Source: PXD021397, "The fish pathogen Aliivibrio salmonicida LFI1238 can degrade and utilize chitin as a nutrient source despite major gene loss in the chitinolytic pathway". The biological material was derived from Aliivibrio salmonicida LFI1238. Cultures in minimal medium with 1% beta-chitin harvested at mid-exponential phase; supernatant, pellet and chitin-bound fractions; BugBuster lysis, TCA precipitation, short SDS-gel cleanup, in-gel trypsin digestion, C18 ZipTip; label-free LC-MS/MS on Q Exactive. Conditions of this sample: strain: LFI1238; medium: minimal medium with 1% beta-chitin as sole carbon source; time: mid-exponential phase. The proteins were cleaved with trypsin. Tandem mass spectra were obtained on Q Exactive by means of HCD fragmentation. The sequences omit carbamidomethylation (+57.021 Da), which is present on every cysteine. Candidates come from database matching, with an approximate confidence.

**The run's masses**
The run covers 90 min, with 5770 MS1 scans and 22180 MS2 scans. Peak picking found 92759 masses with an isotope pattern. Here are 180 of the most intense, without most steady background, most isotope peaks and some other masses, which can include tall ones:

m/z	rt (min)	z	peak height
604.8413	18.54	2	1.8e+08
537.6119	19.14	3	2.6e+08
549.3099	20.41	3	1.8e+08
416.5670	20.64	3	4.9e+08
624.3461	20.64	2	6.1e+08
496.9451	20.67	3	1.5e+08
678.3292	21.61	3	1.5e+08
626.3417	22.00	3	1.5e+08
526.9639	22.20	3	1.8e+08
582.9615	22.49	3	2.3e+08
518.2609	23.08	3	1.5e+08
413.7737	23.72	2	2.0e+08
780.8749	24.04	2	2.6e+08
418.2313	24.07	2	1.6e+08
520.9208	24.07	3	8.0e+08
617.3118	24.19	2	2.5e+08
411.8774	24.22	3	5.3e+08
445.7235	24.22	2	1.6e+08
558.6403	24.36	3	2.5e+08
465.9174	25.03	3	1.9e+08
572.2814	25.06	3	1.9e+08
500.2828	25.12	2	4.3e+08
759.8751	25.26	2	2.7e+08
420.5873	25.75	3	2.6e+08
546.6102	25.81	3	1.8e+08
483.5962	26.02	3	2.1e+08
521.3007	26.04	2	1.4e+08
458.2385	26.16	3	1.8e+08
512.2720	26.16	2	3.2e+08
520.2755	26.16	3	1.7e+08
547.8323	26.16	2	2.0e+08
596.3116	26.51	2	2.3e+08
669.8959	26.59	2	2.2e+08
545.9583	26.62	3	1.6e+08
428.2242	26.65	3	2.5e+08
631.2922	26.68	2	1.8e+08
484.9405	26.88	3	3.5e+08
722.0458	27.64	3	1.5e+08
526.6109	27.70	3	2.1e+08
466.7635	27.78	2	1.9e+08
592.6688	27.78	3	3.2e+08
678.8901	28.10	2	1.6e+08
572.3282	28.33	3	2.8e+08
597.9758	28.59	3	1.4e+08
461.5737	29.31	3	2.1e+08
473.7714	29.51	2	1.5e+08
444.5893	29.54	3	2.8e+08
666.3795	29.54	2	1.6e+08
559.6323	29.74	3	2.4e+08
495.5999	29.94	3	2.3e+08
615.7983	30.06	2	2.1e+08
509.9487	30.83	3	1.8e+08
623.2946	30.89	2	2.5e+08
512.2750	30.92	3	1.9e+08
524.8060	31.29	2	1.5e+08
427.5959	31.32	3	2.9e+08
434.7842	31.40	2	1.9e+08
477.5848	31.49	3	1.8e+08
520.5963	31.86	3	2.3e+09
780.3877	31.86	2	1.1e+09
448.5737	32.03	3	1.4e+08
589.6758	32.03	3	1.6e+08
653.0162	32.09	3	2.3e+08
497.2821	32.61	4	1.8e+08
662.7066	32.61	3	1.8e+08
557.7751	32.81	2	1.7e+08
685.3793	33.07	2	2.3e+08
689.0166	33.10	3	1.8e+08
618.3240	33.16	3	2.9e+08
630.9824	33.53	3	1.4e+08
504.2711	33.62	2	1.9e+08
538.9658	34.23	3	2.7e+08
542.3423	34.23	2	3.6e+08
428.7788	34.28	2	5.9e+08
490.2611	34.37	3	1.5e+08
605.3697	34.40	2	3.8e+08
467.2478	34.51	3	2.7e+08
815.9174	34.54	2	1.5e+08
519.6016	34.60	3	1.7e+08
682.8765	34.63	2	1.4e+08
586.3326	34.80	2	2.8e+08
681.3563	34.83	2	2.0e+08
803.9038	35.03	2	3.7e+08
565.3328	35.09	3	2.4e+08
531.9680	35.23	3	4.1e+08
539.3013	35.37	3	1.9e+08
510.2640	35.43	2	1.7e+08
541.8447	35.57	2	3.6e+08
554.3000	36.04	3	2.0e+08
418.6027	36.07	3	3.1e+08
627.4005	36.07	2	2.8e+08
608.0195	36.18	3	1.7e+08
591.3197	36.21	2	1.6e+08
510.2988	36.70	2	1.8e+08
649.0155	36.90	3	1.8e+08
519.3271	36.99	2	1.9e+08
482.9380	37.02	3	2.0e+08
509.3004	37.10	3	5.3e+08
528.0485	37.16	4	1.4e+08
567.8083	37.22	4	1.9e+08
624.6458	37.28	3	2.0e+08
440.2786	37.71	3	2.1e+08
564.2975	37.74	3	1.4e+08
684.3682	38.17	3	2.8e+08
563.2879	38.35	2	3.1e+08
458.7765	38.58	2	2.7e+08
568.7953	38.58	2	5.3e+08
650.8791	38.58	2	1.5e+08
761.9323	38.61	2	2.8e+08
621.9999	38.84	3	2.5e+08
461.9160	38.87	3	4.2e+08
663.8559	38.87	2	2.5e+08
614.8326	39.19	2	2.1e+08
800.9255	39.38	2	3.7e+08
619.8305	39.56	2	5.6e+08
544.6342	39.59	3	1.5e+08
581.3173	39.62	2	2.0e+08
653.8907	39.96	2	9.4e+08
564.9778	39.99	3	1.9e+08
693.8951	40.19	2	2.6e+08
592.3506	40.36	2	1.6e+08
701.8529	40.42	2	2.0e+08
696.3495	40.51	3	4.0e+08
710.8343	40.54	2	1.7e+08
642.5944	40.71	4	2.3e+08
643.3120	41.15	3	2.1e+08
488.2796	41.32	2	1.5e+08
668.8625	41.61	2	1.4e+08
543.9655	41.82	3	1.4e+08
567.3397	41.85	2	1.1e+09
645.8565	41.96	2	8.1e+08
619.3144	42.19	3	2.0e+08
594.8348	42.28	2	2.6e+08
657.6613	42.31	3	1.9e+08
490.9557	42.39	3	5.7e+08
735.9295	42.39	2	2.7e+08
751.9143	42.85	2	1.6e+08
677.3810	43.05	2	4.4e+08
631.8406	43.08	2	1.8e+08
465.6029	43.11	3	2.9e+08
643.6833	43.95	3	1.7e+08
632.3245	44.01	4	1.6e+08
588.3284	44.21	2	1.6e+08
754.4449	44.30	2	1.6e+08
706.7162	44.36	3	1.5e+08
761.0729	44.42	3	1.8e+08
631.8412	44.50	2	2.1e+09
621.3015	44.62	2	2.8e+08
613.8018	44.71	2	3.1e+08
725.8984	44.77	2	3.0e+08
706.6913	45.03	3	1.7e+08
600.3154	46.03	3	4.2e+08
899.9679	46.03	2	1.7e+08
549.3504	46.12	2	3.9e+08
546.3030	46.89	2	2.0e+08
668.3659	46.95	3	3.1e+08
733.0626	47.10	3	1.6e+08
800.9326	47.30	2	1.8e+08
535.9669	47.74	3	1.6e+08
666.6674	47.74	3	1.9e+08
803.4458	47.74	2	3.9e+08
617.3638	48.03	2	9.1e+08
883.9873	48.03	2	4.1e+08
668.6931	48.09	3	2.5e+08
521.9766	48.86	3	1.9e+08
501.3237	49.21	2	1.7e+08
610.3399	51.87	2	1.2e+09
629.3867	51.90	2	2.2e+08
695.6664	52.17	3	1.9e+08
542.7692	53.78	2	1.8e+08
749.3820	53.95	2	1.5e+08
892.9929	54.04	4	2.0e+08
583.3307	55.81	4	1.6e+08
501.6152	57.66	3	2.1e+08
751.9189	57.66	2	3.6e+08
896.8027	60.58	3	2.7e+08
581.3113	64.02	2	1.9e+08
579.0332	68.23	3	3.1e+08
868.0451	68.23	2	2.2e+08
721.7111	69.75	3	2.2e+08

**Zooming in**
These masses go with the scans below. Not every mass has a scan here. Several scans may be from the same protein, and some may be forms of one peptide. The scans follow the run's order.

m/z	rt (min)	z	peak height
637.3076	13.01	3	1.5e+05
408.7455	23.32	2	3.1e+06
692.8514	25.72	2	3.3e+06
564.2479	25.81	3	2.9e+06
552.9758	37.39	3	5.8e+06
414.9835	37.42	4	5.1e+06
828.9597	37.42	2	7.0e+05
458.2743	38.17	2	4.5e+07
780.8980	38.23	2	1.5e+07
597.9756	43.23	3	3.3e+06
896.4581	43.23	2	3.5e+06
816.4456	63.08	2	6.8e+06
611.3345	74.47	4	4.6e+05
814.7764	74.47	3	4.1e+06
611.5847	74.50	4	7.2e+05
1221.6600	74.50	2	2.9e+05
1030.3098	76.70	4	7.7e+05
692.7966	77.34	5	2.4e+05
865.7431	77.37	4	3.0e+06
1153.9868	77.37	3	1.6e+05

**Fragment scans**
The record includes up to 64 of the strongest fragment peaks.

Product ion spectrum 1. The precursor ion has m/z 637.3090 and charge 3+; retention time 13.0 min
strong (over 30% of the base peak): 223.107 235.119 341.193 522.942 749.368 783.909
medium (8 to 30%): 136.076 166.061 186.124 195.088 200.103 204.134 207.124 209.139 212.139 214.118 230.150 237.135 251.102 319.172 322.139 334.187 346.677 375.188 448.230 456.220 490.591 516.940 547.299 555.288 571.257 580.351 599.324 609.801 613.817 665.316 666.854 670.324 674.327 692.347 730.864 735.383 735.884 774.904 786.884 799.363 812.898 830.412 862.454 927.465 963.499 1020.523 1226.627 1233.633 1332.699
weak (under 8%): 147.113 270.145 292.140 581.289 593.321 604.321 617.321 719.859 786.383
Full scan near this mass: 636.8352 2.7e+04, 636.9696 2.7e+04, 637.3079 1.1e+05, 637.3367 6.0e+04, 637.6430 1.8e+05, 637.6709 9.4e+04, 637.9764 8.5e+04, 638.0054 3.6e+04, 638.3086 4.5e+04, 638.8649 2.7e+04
Annotated peaks: 319.172: y3 +SGR, 571.257: y5 +HD, 670.324: y6 +V, 799.363: y7 +E, 927.465: y8 +K, 581.289: y10 2+ +PH, 609.801: y11 2+ +G, 674.327: y12 2+ +E, 730.864: y13 2+ +L, 830.412: y15 2+ +AQ, 251.102: b2 +SY, 322.139: b3 +A, 665.316: y12-H2O 2+, 786.383: y14-NH3 2+, 223.107: a2, 292.140: internal GPH, 136.076: Y immonium, 786.884: y14-NH3 2+ M+1
Proposed peptide: SYAQLEGPHKEVHDSGR
Posterior probability: 0.99
Protein: Methyl-accepting chemotaxis protein (VSAL_I2075, B6EI23)

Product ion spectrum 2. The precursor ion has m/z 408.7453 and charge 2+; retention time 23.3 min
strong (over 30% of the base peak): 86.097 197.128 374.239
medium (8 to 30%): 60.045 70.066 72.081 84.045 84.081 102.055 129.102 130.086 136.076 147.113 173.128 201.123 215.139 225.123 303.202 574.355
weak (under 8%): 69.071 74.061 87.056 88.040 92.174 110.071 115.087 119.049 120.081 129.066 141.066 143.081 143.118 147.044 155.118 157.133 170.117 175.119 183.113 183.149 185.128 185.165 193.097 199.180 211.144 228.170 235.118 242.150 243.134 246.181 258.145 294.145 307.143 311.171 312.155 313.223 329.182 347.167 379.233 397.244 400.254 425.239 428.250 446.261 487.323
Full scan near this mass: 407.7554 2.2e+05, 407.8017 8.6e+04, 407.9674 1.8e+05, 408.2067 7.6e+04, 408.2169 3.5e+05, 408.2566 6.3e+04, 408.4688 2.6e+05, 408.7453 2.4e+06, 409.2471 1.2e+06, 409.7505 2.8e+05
Annotated peaks: 147.113: y1 +K, 246.181: y2 +V, 303.202: y3 +G, 374.239: y4 +A, 487.323: y5 +L, 574.355: y6 +S, 243.134: b2 +EL, 129.102: y1-H2O, 130.086: y1-NH3, 228.170: y2-H2O, 225.123: b2-H2O, 312.155: b3-H2O, 425.239: b4-H2O, 102.055: a1, 215.139: a2, 129.066: internal AG, 157.133: internal LA-CO, 173.128: internal LS-CO, 183.113: internal LS-H2O, 185.128: internal LA, 201.123: internal LS, 242.150: internal LAG, 329.182: internal SLAG, 60.045: S immonium, 72.081: V immonium, 84.045: E-H2O immonium, 84.081: K-NH3 immonium, 86.097: L/I immonium
Proposed peptide: ELSLAGVK
Posterior probability: 0.99
Protein: Phosphoglucosamine mutase (glmM, B6END8)

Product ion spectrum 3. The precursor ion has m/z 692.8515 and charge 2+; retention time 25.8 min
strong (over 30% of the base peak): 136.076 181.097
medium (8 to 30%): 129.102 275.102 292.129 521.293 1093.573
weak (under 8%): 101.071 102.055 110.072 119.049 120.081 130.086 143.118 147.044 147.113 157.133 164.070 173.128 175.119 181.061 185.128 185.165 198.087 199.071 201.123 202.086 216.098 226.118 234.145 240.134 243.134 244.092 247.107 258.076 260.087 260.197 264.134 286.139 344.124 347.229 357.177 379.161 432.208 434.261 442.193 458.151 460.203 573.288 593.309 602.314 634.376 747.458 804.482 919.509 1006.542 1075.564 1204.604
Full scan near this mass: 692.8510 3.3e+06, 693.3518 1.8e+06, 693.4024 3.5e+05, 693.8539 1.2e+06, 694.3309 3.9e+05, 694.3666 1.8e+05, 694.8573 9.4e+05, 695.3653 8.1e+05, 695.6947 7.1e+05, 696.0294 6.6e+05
Annotated peaks: 147.113: y1 +K, 260.197: y2 +L, 347.229: y3 +S, 434.261: y4 +S, 521.293: y5 +S, 634.376: y6 +I, 747.458: y7 +L, 804.482: y8 +G, 919.509: y9 +D, 1006.542: y10 +S, 1093.573: y11 +S, 292.129: b2 +YQ, 379.161: b3 +S, 129.102: y1-H2O, 130.086: y1-NH3, 1075.564: y11-H2O, 1204.604: y12-NH3, 602.314: y12-H2O 2+, 275.102: b2-NH3, 264.134: a2, 173.128: internal IS-CO, 198.087: internal QS-H2O, 201.123: internal IS, 216.098: internal QS, 260.087: internal SDG, 286.139: internal DGL, 101.071: Q immonium, 136.076: Y immonium
Proposed peptide: YQSSDGLISSSLK
Posterior probability: 0.99
Protein: Methyl-accepting chemotaxis protein (VSAL_I2075, B6EI23)

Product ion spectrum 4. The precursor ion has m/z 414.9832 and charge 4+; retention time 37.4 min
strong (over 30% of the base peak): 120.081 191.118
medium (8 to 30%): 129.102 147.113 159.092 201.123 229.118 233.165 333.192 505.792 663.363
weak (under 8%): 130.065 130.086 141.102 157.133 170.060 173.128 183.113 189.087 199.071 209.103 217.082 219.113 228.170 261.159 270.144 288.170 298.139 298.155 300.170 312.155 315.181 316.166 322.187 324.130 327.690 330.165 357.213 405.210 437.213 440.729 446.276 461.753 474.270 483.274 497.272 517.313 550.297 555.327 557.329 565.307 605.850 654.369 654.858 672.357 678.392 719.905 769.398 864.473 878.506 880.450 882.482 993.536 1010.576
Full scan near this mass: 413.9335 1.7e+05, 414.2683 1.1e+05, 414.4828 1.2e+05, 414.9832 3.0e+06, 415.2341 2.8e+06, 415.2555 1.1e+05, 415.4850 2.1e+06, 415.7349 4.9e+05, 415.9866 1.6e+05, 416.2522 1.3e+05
Annotated peaks: 147.113: y1 +K, 333.192: y2 +W, 446.276: y3 +I, 517.313: y4 +A, 654.369: y5 +H, 327.690: y5 2+, 769.398: y6 +D, 882.482: y7 +L, 1010.576: y8 +K, 505.792: y8 2+, 555.327: y9 2+ +V, 605.850: y10 2+ +T, 663.363: y11 2+ +D, 719.905: y12 2+ +L, 219.113: b2 +AF, 129.102: y1-H2O, 130.086: y1-NH3, 315.181: y2-H2O, 316.166: y2-NH3, 864.473: y7-H2O, 191.118: a2, 173.128: internal TV-CO, 183.113: internal TV-H2O, 189.087: internal DT-CO, 199.071: internal DT-H2O, 201.123: internal TV, 209.103: internal HA, 217.082: internal DT, 228.170: internal VK, 229.118: internal LD, 233.165: internal FL-CO, 261.159: internal FL, 300.170: internal IW, 312.155: internal LDT-H2O, 322.187: internal HAI, 324.130: internal DHA, 330.165: internal LDT, 357.213: internal KLD, 437.213: internal LDHA, 120.081: F immonium, 159.092: W immonium
Proposed peptide: AFLDTVKLDHAIWK
Posterior probability: 0.99
Protein: Methyl-accepting chemotaxis protein (VSAL_I2075, B6EI23)

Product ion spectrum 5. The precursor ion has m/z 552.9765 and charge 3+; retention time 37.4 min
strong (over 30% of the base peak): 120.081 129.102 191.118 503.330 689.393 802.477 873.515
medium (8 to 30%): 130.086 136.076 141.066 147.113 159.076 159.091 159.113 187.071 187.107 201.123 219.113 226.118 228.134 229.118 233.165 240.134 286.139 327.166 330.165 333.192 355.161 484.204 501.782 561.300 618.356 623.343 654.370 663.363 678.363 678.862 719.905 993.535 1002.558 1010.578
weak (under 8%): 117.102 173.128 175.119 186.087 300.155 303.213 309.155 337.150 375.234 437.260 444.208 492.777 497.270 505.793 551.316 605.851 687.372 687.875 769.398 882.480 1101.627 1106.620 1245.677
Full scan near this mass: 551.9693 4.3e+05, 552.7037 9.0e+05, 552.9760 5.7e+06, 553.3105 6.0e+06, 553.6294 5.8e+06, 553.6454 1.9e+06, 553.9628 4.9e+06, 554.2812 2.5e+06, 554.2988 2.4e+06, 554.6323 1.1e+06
The same neutral mass as scan 4, in a different charge state and at about the same time. Recurring here: that scan's y5, y6, y7, y8, y8 2+, y10 2+, y11 2+ and y12 2+.
Annotated peaks: 147.113: y1 +K, 333.192: y2 +W, 654.370: y5 +HAI, 769.398: y6 +D, 882.480: y7 +L, 1010.578: y8 +K, 505.793: y8 2+, 605.851: y10 2+ +TV, 663.363: y11 2+ +D, 719.905: y12 2+ +L, 219.113: b2 +AF, 129.102: y1-H2O, 130.086: y1-NH3, 191.118: a2, 330.165: internal LDT, 120.081: F immonium, 159.091: W immonium
Proposed peptide: AFLDTVKLDHAIWK
Posterior probability: 0.99
Protein: Methyl-accepting chemotaxis protein (VSAL_I2075, B6EI23)
Apparently also in the isolation window: ADVQGSVEAIADSLRK, charge 3, m/z 553.63; its peaks: 187.071: b2, 286.139: b3, 303.213: y2, 503.330: y4, 618.356: y5, 689.393: y6, 802.477: y7, 873.515: y8, 1002.558: y9, 1101.627: y10, 1245.677: y12

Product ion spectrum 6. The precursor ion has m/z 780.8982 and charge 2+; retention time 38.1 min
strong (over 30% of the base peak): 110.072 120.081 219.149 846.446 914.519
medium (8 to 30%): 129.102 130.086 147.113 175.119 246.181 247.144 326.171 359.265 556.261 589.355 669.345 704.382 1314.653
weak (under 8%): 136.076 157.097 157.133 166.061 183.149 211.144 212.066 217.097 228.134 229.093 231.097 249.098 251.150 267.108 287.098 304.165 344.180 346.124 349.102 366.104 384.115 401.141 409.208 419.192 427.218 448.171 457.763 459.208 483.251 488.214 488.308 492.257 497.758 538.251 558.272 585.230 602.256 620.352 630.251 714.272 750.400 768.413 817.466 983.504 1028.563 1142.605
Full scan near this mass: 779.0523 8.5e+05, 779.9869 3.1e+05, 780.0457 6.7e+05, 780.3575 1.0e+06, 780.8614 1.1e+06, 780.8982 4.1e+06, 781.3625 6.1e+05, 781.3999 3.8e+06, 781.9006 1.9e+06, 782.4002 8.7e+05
Annotated peaks: 147.113: y1 +K, 246.181: y2 +V, 359.265: y3 +L, 488.308: y4 +E, 589.355: y5 +T, 704.382: y6 +D, 817.466: y7 +L, 914.519: y8 +P, 457.763: y8 2+, 1028.563: y9 +N, 1142.605: y10 +N, 1314.653: y12 +GD, 247.144: b2 +FV, 304.165: b3 +G, 419.192: b4 +D, 129.102: y1-H2O, 130.086: y1-NH3, 630.251: b6-NH3, 219.149: a2, 157.097: internal VG, 183.149: internal PL-CO, 211.144: internal PL, 229.093: internal NN, 231.097: internal TE, 287.098: internal GDN, 326.171: internal PLD, 344.180: internal TEL, 346.124: internal DTE, 401.141: internal GDNN, 427.218: internal PLDT, 459.208: internal LDTE, 556.261: internal PLDTE, 669.345: internal PLDTEL, 120.081: F immonium
Proposed peptide: FVGDNNPLDTELVK
Posterior probability: 0.99
Protein: Phosphoglucosamine mutase (glmM, B6END8)

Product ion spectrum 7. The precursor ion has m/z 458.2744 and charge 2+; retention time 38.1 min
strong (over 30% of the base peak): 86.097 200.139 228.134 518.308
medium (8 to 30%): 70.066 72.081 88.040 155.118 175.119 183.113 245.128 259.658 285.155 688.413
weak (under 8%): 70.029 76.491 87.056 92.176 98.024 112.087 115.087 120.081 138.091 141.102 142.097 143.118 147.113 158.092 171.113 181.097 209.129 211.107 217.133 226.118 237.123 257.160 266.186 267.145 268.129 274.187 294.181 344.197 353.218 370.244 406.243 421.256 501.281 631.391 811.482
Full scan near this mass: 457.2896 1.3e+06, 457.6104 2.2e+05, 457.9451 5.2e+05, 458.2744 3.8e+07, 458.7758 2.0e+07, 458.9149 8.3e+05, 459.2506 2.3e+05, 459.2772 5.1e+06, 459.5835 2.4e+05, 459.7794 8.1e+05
Annotated peaks: 175.119: y1 +R, 274.187: y2 +V, 421.256: y3 +F, 518.308: y4 +P, 259.658: y4 2+, 631.391: y5 +I, 688.413: y6 +G, 228.134: b2 +NL, 285.155: b3 +G, 158.092: y1-NH3, 501.281: y4-NH3, 211.107: b2-NH3, 267.145: b3-H2O, 268.129: b3-NH3, 87.056: a1, 200.139: a2, 257.160: a3, 143.118: internal LG-CO, 171.113: internal LG, 217.133: internal PF-CO, 245.128: internal PF, 344.197: internal PFV, 70.066: P immonium, 72.081: V immonium, 86.097: L/I immonium, 112.087: R-NH3 immonium, 120.081: F immonium
Proposed peptide: NLGIPFVR
Posterior probability: 0.99
Protein: Phosphoglucosamine mutase (glmM, B6END8)

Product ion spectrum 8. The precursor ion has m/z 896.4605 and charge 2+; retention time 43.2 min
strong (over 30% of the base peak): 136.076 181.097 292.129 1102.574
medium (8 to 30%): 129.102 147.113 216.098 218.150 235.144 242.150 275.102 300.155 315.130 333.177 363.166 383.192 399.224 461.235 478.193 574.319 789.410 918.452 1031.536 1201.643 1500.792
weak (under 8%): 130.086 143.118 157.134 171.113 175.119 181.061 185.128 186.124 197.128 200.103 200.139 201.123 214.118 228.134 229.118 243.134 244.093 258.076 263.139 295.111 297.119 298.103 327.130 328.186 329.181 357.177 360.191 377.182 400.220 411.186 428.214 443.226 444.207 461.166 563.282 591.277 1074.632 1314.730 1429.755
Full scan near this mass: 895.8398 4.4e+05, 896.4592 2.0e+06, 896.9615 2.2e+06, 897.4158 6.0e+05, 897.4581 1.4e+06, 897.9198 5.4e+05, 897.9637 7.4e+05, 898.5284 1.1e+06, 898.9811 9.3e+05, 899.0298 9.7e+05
Annotated peaks: 147.113: y1 +K, 218.150: y2 +A, 333.177: y3 +D, 461.235: y4 +Q, 574.319: y5 +L, 789.410: y7 +SQ, 918.452: y8 +E, 1031.536: y9 +L, 1102.574: y10 +A, 1201.643: y11 +V, 1314.730: y12 +I, 1429.755: y13 +D, 1500.792: y14 +A, 292.129: b2 +YQ, 363.166: b3 +A, 478.193: b4 +D, 591.277: b5 +I, 129.102: y1-H2O, 130.086: y1-NH3, 200.139: y2-H2O, 201.123: y2-NH3, 443.226: y4-H2O, 444.207: y4-NH3, 275.102: b2-NH3, 461.166: b4-NH3, 563.282: a5, 143.118: internal VA-CO, 157.134: internal AL-CO, 171.113: internal VA, 185.128: internal AL, 200.103: internal QA, 216.098: internal SQ, 229.118: internal DI, 242.150: internal QL, 243.134: internal LE, 244.093: internal QD, 300.155: internal ADI, 315.130: internal QAD, 328.186: internal DIV, 329.181: internal SQL, 357.177: internal LQD, 399.224: internal ADIV, 428.214: internal QADI, 136.076: Y immonium
Proposed peptide: YQADIVALESQLQDAK
Posterior probability: 0.99
Protein: Methyl-accepting chemotaxis protein (VSAL_I2075, B6EI23)

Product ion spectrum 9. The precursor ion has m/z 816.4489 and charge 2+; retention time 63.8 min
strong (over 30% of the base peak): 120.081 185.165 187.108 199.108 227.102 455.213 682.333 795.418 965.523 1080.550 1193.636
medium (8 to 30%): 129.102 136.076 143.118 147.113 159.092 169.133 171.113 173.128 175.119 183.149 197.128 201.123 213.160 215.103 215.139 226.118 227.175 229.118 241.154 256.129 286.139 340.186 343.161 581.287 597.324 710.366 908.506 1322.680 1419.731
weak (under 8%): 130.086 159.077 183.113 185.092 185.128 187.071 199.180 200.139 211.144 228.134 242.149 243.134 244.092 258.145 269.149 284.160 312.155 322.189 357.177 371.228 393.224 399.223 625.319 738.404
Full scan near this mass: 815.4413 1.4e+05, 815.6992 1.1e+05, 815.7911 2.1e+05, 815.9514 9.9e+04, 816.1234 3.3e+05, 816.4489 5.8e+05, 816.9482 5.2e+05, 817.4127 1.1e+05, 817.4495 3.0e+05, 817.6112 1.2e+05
Annotated peaks: none
Proposed peptide: unassigned

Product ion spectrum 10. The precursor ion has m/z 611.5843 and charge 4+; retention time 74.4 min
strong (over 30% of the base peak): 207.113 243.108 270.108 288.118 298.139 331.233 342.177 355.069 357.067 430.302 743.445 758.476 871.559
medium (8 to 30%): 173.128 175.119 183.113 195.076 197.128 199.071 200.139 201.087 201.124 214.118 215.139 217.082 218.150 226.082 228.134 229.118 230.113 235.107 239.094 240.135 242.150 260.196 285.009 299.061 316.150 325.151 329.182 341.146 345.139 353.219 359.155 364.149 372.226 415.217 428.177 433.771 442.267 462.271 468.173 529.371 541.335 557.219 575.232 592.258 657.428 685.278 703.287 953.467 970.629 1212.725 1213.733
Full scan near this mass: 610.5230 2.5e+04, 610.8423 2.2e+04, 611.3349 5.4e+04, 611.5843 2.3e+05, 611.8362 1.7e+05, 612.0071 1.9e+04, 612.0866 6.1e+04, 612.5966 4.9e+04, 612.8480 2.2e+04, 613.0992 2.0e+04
Annotated peaks: 260.196: y2 +IK, 331.233: y3 +A, 430.302: y4 +V, 529.371: y5 +V, 657.428: y6 +Q, 758.476: y7 +T, 871.559: y8 +L, 970.629: y9 +V, 1212.725: y11 +NQ, 288.118: b3 +ASE, 359.155: b4 +A, 575.232: b6 +SE, 703.287: b7 +Q, 541.335: y10-NH3 2+, 270.108: b3-H2O, 341.146: b4-H2O, 428.177: b5-H2O, 557.219: b6-H2O, 685.278: b7-H2O, 298.139: internal IDS-H2O, 316.150: internal IDS, 329.182: internal TQV, 342.177: internal VNQ, 345.139: internal SEQ, 415.217: internal DSLV, 442.267: internal QVLT, 1213.733: y11 M+1
Proposed peptide: ASEASEQIDSLVNQVLTQVVAIK via the M+1 peak
Posterior probability: 0.99
Protein: Methyl-accepting chemotaxis protein (VSAL_I2075, B6EI23)

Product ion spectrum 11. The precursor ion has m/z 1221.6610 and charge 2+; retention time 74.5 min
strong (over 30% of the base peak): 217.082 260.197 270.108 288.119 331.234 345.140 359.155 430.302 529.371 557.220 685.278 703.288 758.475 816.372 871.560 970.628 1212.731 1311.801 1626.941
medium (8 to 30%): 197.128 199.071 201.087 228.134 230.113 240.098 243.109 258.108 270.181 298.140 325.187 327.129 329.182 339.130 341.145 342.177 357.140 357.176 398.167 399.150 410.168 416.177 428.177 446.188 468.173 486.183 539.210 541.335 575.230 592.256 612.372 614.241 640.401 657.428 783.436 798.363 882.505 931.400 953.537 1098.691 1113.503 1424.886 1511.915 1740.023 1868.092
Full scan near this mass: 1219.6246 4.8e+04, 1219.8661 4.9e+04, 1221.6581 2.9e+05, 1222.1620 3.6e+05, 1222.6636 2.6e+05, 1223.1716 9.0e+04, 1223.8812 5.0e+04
Annotated peaks: 260.197: y2 +IK, 331.234: y3 +A, 430.302: y4 +V, 529.371: y5 +V, 657.428: y6 +Q, 758.475: y7 +T, 871.560: y8 +L, 970.628: y9 +V, 1098.691: y10 +Q, 1212.731: y11 +N, 1311.801: y12 +V, 1424.886: y13 +L, 1511.915: y14 +S, 1626.941: y15 +D, 1740.023: y16 +I, 1868.092: y17 +Q, 288.119: b3 +ASE, 359.155: b4 +A, 446.188: b5 +S, 575.230: b6 +E, 703.288: b7 +Q, 816.372: b8 +I, 931.400: b9 +D, 640.401: y6-NH3, 270.108: b3-H2O, 341.145: b4-H2O, 428.177: b5-H2O, 557.220: b6-H2O, 685.278: b7-H2O, 798.363: b8-H2O, 1113.503: b11-H2O, 199.071: internal SE-H2O, 201.087: internal EA, 217.082: internal SE, 228.134: internal QV, 230.113: internal TQ, 240.098: internal EQ-H2O, 243.109: internal NQ, 258.108: internal EQ, 270.181: internal VVA, 327.129: internal SEQ-H2O, 329.182: internal TQV, 342.177: internal VNQ, 345.140: internal SEQ, 357.176: internal QID, 416.177: internal ASEQ
Proposed peptide: ASEASEQIDSLVNQVLTQVVAIK
Posterior probability: 0.99
Protein: Methyl-accepting chemotaxis protein (VSAL_I2075, B6EI23)

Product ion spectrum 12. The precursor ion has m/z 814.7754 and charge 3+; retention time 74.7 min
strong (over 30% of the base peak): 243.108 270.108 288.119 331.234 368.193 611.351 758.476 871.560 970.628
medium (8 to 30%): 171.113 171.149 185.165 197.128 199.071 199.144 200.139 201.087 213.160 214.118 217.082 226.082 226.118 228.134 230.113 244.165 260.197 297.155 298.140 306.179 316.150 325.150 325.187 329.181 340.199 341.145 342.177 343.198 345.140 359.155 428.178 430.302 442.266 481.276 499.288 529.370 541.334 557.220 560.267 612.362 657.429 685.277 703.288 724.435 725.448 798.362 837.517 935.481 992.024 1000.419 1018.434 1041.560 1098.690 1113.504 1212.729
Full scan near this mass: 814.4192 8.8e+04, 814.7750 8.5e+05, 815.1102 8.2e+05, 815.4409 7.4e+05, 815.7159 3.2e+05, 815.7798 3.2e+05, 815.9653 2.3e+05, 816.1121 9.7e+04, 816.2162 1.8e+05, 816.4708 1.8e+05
The same neutral mass as scan 11, at another charge and at about the same time. Shared peaks include scan 11's y4, y5, y6, y7, y8, y9, y10 and y11.
Annotated peaks: 260.197: y2 +IK, 331.234: y3 +A, 430.302: y4 +V, 529.370: y5 +V, 657.429: y6 +Q, 758.476: y7 +T, 871.560: y8 +L, 970.628: y9 +V, 1098.690: y10 +Q, 1212.729: y11 +N, 288.119: b3 +ASE, 359.155: b4 +A, 703.288: b7 +SEQ, 1018.434: b10 +IDS, 541.334: y10-NH3 2+, 270.108: b3-H2O, 341.145: b4-H2O, 428.178: b5-H2O, 557.220: b6-H2O, 685.277: b7-H2O, 798.362: b8-H2O, 1000.419: b10-H2O, 1113.504: b11-H2O, 171.113: internal VA, 171.149: internal VV-CO, 185.165: internal LV-CO, 199.071: internal SE-H2O, 199.144: internal VV, 200.139: internal QV-CO, 201.087: internal EA, 213.160: internal LV, 214.118: internal VN, 217.082: internal SE, 228.134: internal QV, 230.113: internal TQ, 243.108: internal NQ, 298.140: internal IDS-H2O, 316.150: internal IDS, 325.187: internal LTQ-H2O, 329.181: internal TQV, 342.177: internal VNQ, 343.198: internal LTQ, 345.140: internal SEQ, 442.266: internal QVLT
Proposed peptide: ASEASEQIDSLVNQVLTQVVAIK
Posterior probability: 0.99
Protein: Methyl-accepting chemotaxis protein (VSAL_I2075, B6EI23)

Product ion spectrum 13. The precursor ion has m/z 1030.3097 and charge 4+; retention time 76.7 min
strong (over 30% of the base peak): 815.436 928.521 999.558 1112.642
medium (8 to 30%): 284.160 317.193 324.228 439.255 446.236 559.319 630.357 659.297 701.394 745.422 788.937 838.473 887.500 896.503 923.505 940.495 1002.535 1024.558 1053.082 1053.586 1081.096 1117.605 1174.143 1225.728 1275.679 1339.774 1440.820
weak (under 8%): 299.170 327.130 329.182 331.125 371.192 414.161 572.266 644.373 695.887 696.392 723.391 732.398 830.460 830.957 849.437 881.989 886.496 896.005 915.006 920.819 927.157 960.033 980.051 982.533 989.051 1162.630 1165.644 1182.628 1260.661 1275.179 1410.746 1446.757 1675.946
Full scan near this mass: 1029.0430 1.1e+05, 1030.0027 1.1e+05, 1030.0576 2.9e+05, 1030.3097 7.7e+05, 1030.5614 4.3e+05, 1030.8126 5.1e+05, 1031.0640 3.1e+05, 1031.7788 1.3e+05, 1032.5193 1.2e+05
Annotated peaks: 317.193: y3 +AAR, 446.236: y4 +E, 559.319: y5 +I, 630.357: y6 +A, 701.394: y7 +A, 815.436: y8 +N, 928.521: y9 +L, 999.558: y10 +A, 1112.642: y11 +L, 1225.728: y12 +L, 1339.774: y13 +N, 1440.820: y14 +T, 284.160: b3 +SVP, 732.398: b14 2+, 788.937: b15 2+ +L, 1675.946: b16 +V, 838.473: b16 2+, 881.989: b17 2+ +S, 989.051: b19 2+ +TI, 1053.082: b20 2+ +Q, 1117.605: b21 2+ +E, 1174.143: b22 2+ +I, 1275.179: b24 2+ +SD, 1446.757: b27 2+ +QTN, 1002.535: b28 3+ +L, 982.533: y10-NH3, 723.391: b14-H2O 2+, 923.505: b18-H2O 2+, 980.051: b19-H2O 2+, 1165.644: b22-NH3 2+, 299.170: internal ALN, 324.228: internal PIL, 329.182: internal TNL, 331.125: internal SDQ, 371.192: internal IQE, 439.255: internal PILD, 1053.586: b20 2+ M+1, 1275.679: b24 2+ M+1
Proposed peptide: SVPILDKTANSISHLVSTIQEISDQTNLLALNAAIEAAR via the M+1 peak
Posterior probability: 0.98
Protein: Methyl-accepting chemotaxis protein (VSAL_I2075, B6EI23)

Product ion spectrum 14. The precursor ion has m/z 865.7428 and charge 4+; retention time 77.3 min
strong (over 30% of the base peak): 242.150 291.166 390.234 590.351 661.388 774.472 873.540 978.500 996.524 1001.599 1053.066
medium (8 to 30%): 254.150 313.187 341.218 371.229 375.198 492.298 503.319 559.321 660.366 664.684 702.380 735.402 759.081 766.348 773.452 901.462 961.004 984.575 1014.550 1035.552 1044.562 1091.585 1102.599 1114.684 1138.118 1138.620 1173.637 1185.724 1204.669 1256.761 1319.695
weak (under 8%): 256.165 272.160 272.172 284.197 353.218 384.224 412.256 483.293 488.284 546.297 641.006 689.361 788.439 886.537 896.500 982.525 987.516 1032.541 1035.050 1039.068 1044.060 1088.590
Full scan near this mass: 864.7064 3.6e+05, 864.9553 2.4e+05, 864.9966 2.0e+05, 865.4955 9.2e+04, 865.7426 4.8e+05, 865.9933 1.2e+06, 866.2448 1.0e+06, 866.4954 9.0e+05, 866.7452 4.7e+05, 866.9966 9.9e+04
Annotated peaks: 291.166: y3 +GSK, 390.234: y4 +V, 503.319: y5 +I, 590.351: y6 +S, 661.388: y7 +A, 774.472: y8 +I, 873.540: y9 +V, 1001.599: y10 +Q, 1114.684: y11 +L, 1185.724: y12 +A, 1256.761: y13 +A, 242.150: b3 +IGA, 766.348: b8, 978.500: b10 +VI, 1091.585: b11 +L, 546.297: b11 2+, 1204.669: b12 +L, 1319.695: b13 +D, 961.004: b19 2+, 641.006: b19 3+, 996.524: b20 2+ +A, 664.684: b20 3+, 1053.066: b21 2+ +I, 702.380: b21 3+, 1102.599: b22 2+ +V, 735.402: b22 3+, 1138.118: b23 2+ +A, 759.081: b23 3+, 1173.637: b24 2+ +A, 984.575: y10-NH3, 492.298: y10-H2O 2+, 987.516: b20-H2O 2+, 1044.060: b21-H2O 2+, 1044.562: b21-NH3 2+, 254.150: internal IAS-H2O, 256.165: internal AAL, 272.160: internal IAS, 284.197: internal AIV, 313.187: internal ALQ, 341.218: internal LQV, 371.229: internal VIAS, 384.224: internal AALQ, 412.256: internal ALQV, 1138.620: b23 2+ M+1
Proposed peptide: IGAENSGHVILLDKVTTGDAIVAALQVIASIVGSK
Posterior probability: 0.99
Protein: Phosphoglucosamine mutase (glmM, B6END8)

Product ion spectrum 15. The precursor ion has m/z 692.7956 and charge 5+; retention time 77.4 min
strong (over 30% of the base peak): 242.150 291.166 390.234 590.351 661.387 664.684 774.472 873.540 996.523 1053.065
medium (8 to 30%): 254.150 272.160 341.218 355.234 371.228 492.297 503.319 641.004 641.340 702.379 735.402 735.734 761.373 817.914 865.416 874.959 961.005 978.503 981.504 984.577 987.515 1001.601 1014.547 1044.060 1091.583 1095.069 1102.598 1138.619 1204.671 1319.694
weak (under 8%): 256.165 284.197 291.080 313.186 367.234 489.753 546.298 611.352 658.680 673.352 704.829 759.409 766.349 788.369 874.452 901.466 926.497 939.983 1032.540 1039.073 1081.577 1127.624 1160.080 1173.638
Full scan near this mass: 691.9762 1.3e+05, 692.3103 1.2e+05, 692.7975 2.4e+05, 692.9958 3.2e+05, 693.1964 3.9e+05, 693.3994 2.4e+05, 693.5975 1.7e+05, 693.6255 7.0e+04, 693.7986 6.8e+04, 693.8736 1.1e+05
The same neutral mass as scan 14, in a different charge state and at about the same time. Shared peaks include scan 14's y3, y4, y5, y6, y7, y8, y9 and y10.
Annotated peaks: 291.166: y3 +GSK, 390.234: y4 +V, 503.319: y5 +I, 590.351: y6 +S, 661.387: y7 +A, 774.472: y8 +I, 873.540: y9 +V, 1001.601: y10 +Q, 242.150: b3 +IGA, 766.349: b8, 865.416: b9 +V, 978.503: b10 +I, 489.753: b10 2+, 1091.583: b11 +L, 546.298: b11 2+, 1204.671: b12 +L, 1319.694: b13 +D, 961.005: b19 2+, 641.004: b19 3+, 996.523: b20 2+ +A, 664.684: b20 3+, 1053.065: b21 2+ +I, 702.379: b21 3+, 1102.598: b22 2+ +V, 735.402: b22 3+, 1173.638: b24 2+ +AA, 984.577: y10-NH3, 492.297: y10-H2O 2+, 987.515: b20-H2O 2+, 1044.060: b21-H2O 2+, 254.150: internal IAS-H2O, 256.165: internal AAL, 272.160: internal IAS, 284.197: internal AIV, 313.186: internal ALQ, 341.218: internal LQV, 355.234: internal AIVA, 371.228: internal VIAS, 641.340: b19 3+ M+1, 735.734: b22 3+ M+1
Proposed peptide: IGAENSGHVILLDKVTTGDAIVAALQVIASIVGSK
Posterior probability: 0.99
Protein: Phosphoglucosamine mutase (glmM, B6END8)

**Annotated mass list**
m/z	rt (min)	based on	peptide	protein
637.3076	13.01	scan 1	SYAQLEGPHKEVHDSGR	Methyl-accepting chemotaxis protein (B6EI23)
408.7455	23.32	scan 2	ELSLAGVK	glmM
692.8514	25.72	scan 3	YQSSDGLISSSLK	Methyl-accepting chemotaxis protein (B6EI23)
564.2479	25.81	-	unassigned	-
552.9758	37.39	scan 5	AFLDTVKLDHAIWK	Methyl-accepting chemotaxis protein (B6EI23)
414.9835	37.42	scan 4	AFLDTVKLDHAIWK	Methyl-accepting chemotaxis protein (B6EI23)
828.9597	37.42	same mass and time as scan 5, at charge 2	AFLDTVKLDHAIWK	Methyl-accepting chemotaxis protein (B6EI23)
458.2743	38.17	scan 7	NLGIPFVR	glmM
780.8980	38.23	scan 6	FVGDNNPLDTELVK	glmM
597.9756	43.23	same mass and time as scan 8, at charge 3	YQADIVALESQLQDAK	Methyl-accepting chemotaxis protein (B6EI23)
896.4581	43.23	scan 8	YQADIVALESQLQDAK	Methyl-accepting chemotaxis protein (B6EI23)
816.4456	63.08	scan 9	unassigned	-
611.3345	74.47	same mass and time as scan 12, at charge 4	ASEASEQIDSLVNQVLTQVVAIK	Methyl-accepting chemotaxis protein (B6EI23)
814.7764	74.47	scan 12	ASEASEQIDSLVNQVLTQVVAIK	Methyl-accepting chemotaxis protein (B6EI23)
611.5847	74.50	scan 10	ASEASEQIDSLVNQVLTQVVAIK via the M+1 peak	Methyl-accepting chemotaxis protein (B6EI23)
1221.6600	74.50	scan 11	ASEASEQIDSLVNQVLTQVVAIK	Methyl-accepting chemotaxis protein (B6EI23)
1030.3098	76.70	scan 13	SVPILDKTANSISHLVSTIQEISDQTNLLALNAAIEAAR via the M+1 peak	Methyl-accepting chemotaxis protein (B6EI23)
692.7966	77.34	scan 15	IGAENSGHVILLDKVTTGDAIVAALQVIASIVGSK	glmM
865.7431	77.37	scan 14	IGAENSGHVILLDKVTTGDAIVAALQVIASIVGSK	glmM
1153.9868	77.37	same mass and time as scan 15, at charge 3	IGAENSGHVILLDKVTTGDAIVAALQVIASIVGSK	glmM

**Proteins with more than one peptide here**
- Scans 1, 3, 4, 5, 8, 10, 11, 12 and 13: 6 peptides of Methyl-accepting chemotaxis protein (VSAL_I2075, B6EI23). These scans cover residues 25-40, 50-62, 122-160, 182-204, 249-262 and 303-319 of its 362 residues.
- Scans 2, 6, 7, 14 and 15: 4 peptides of Phosphoglucosamine mutase (glmM, B6END8). These scans cover residues 169-176, 296-303, 322-356 and 378-391 of its 445 residues.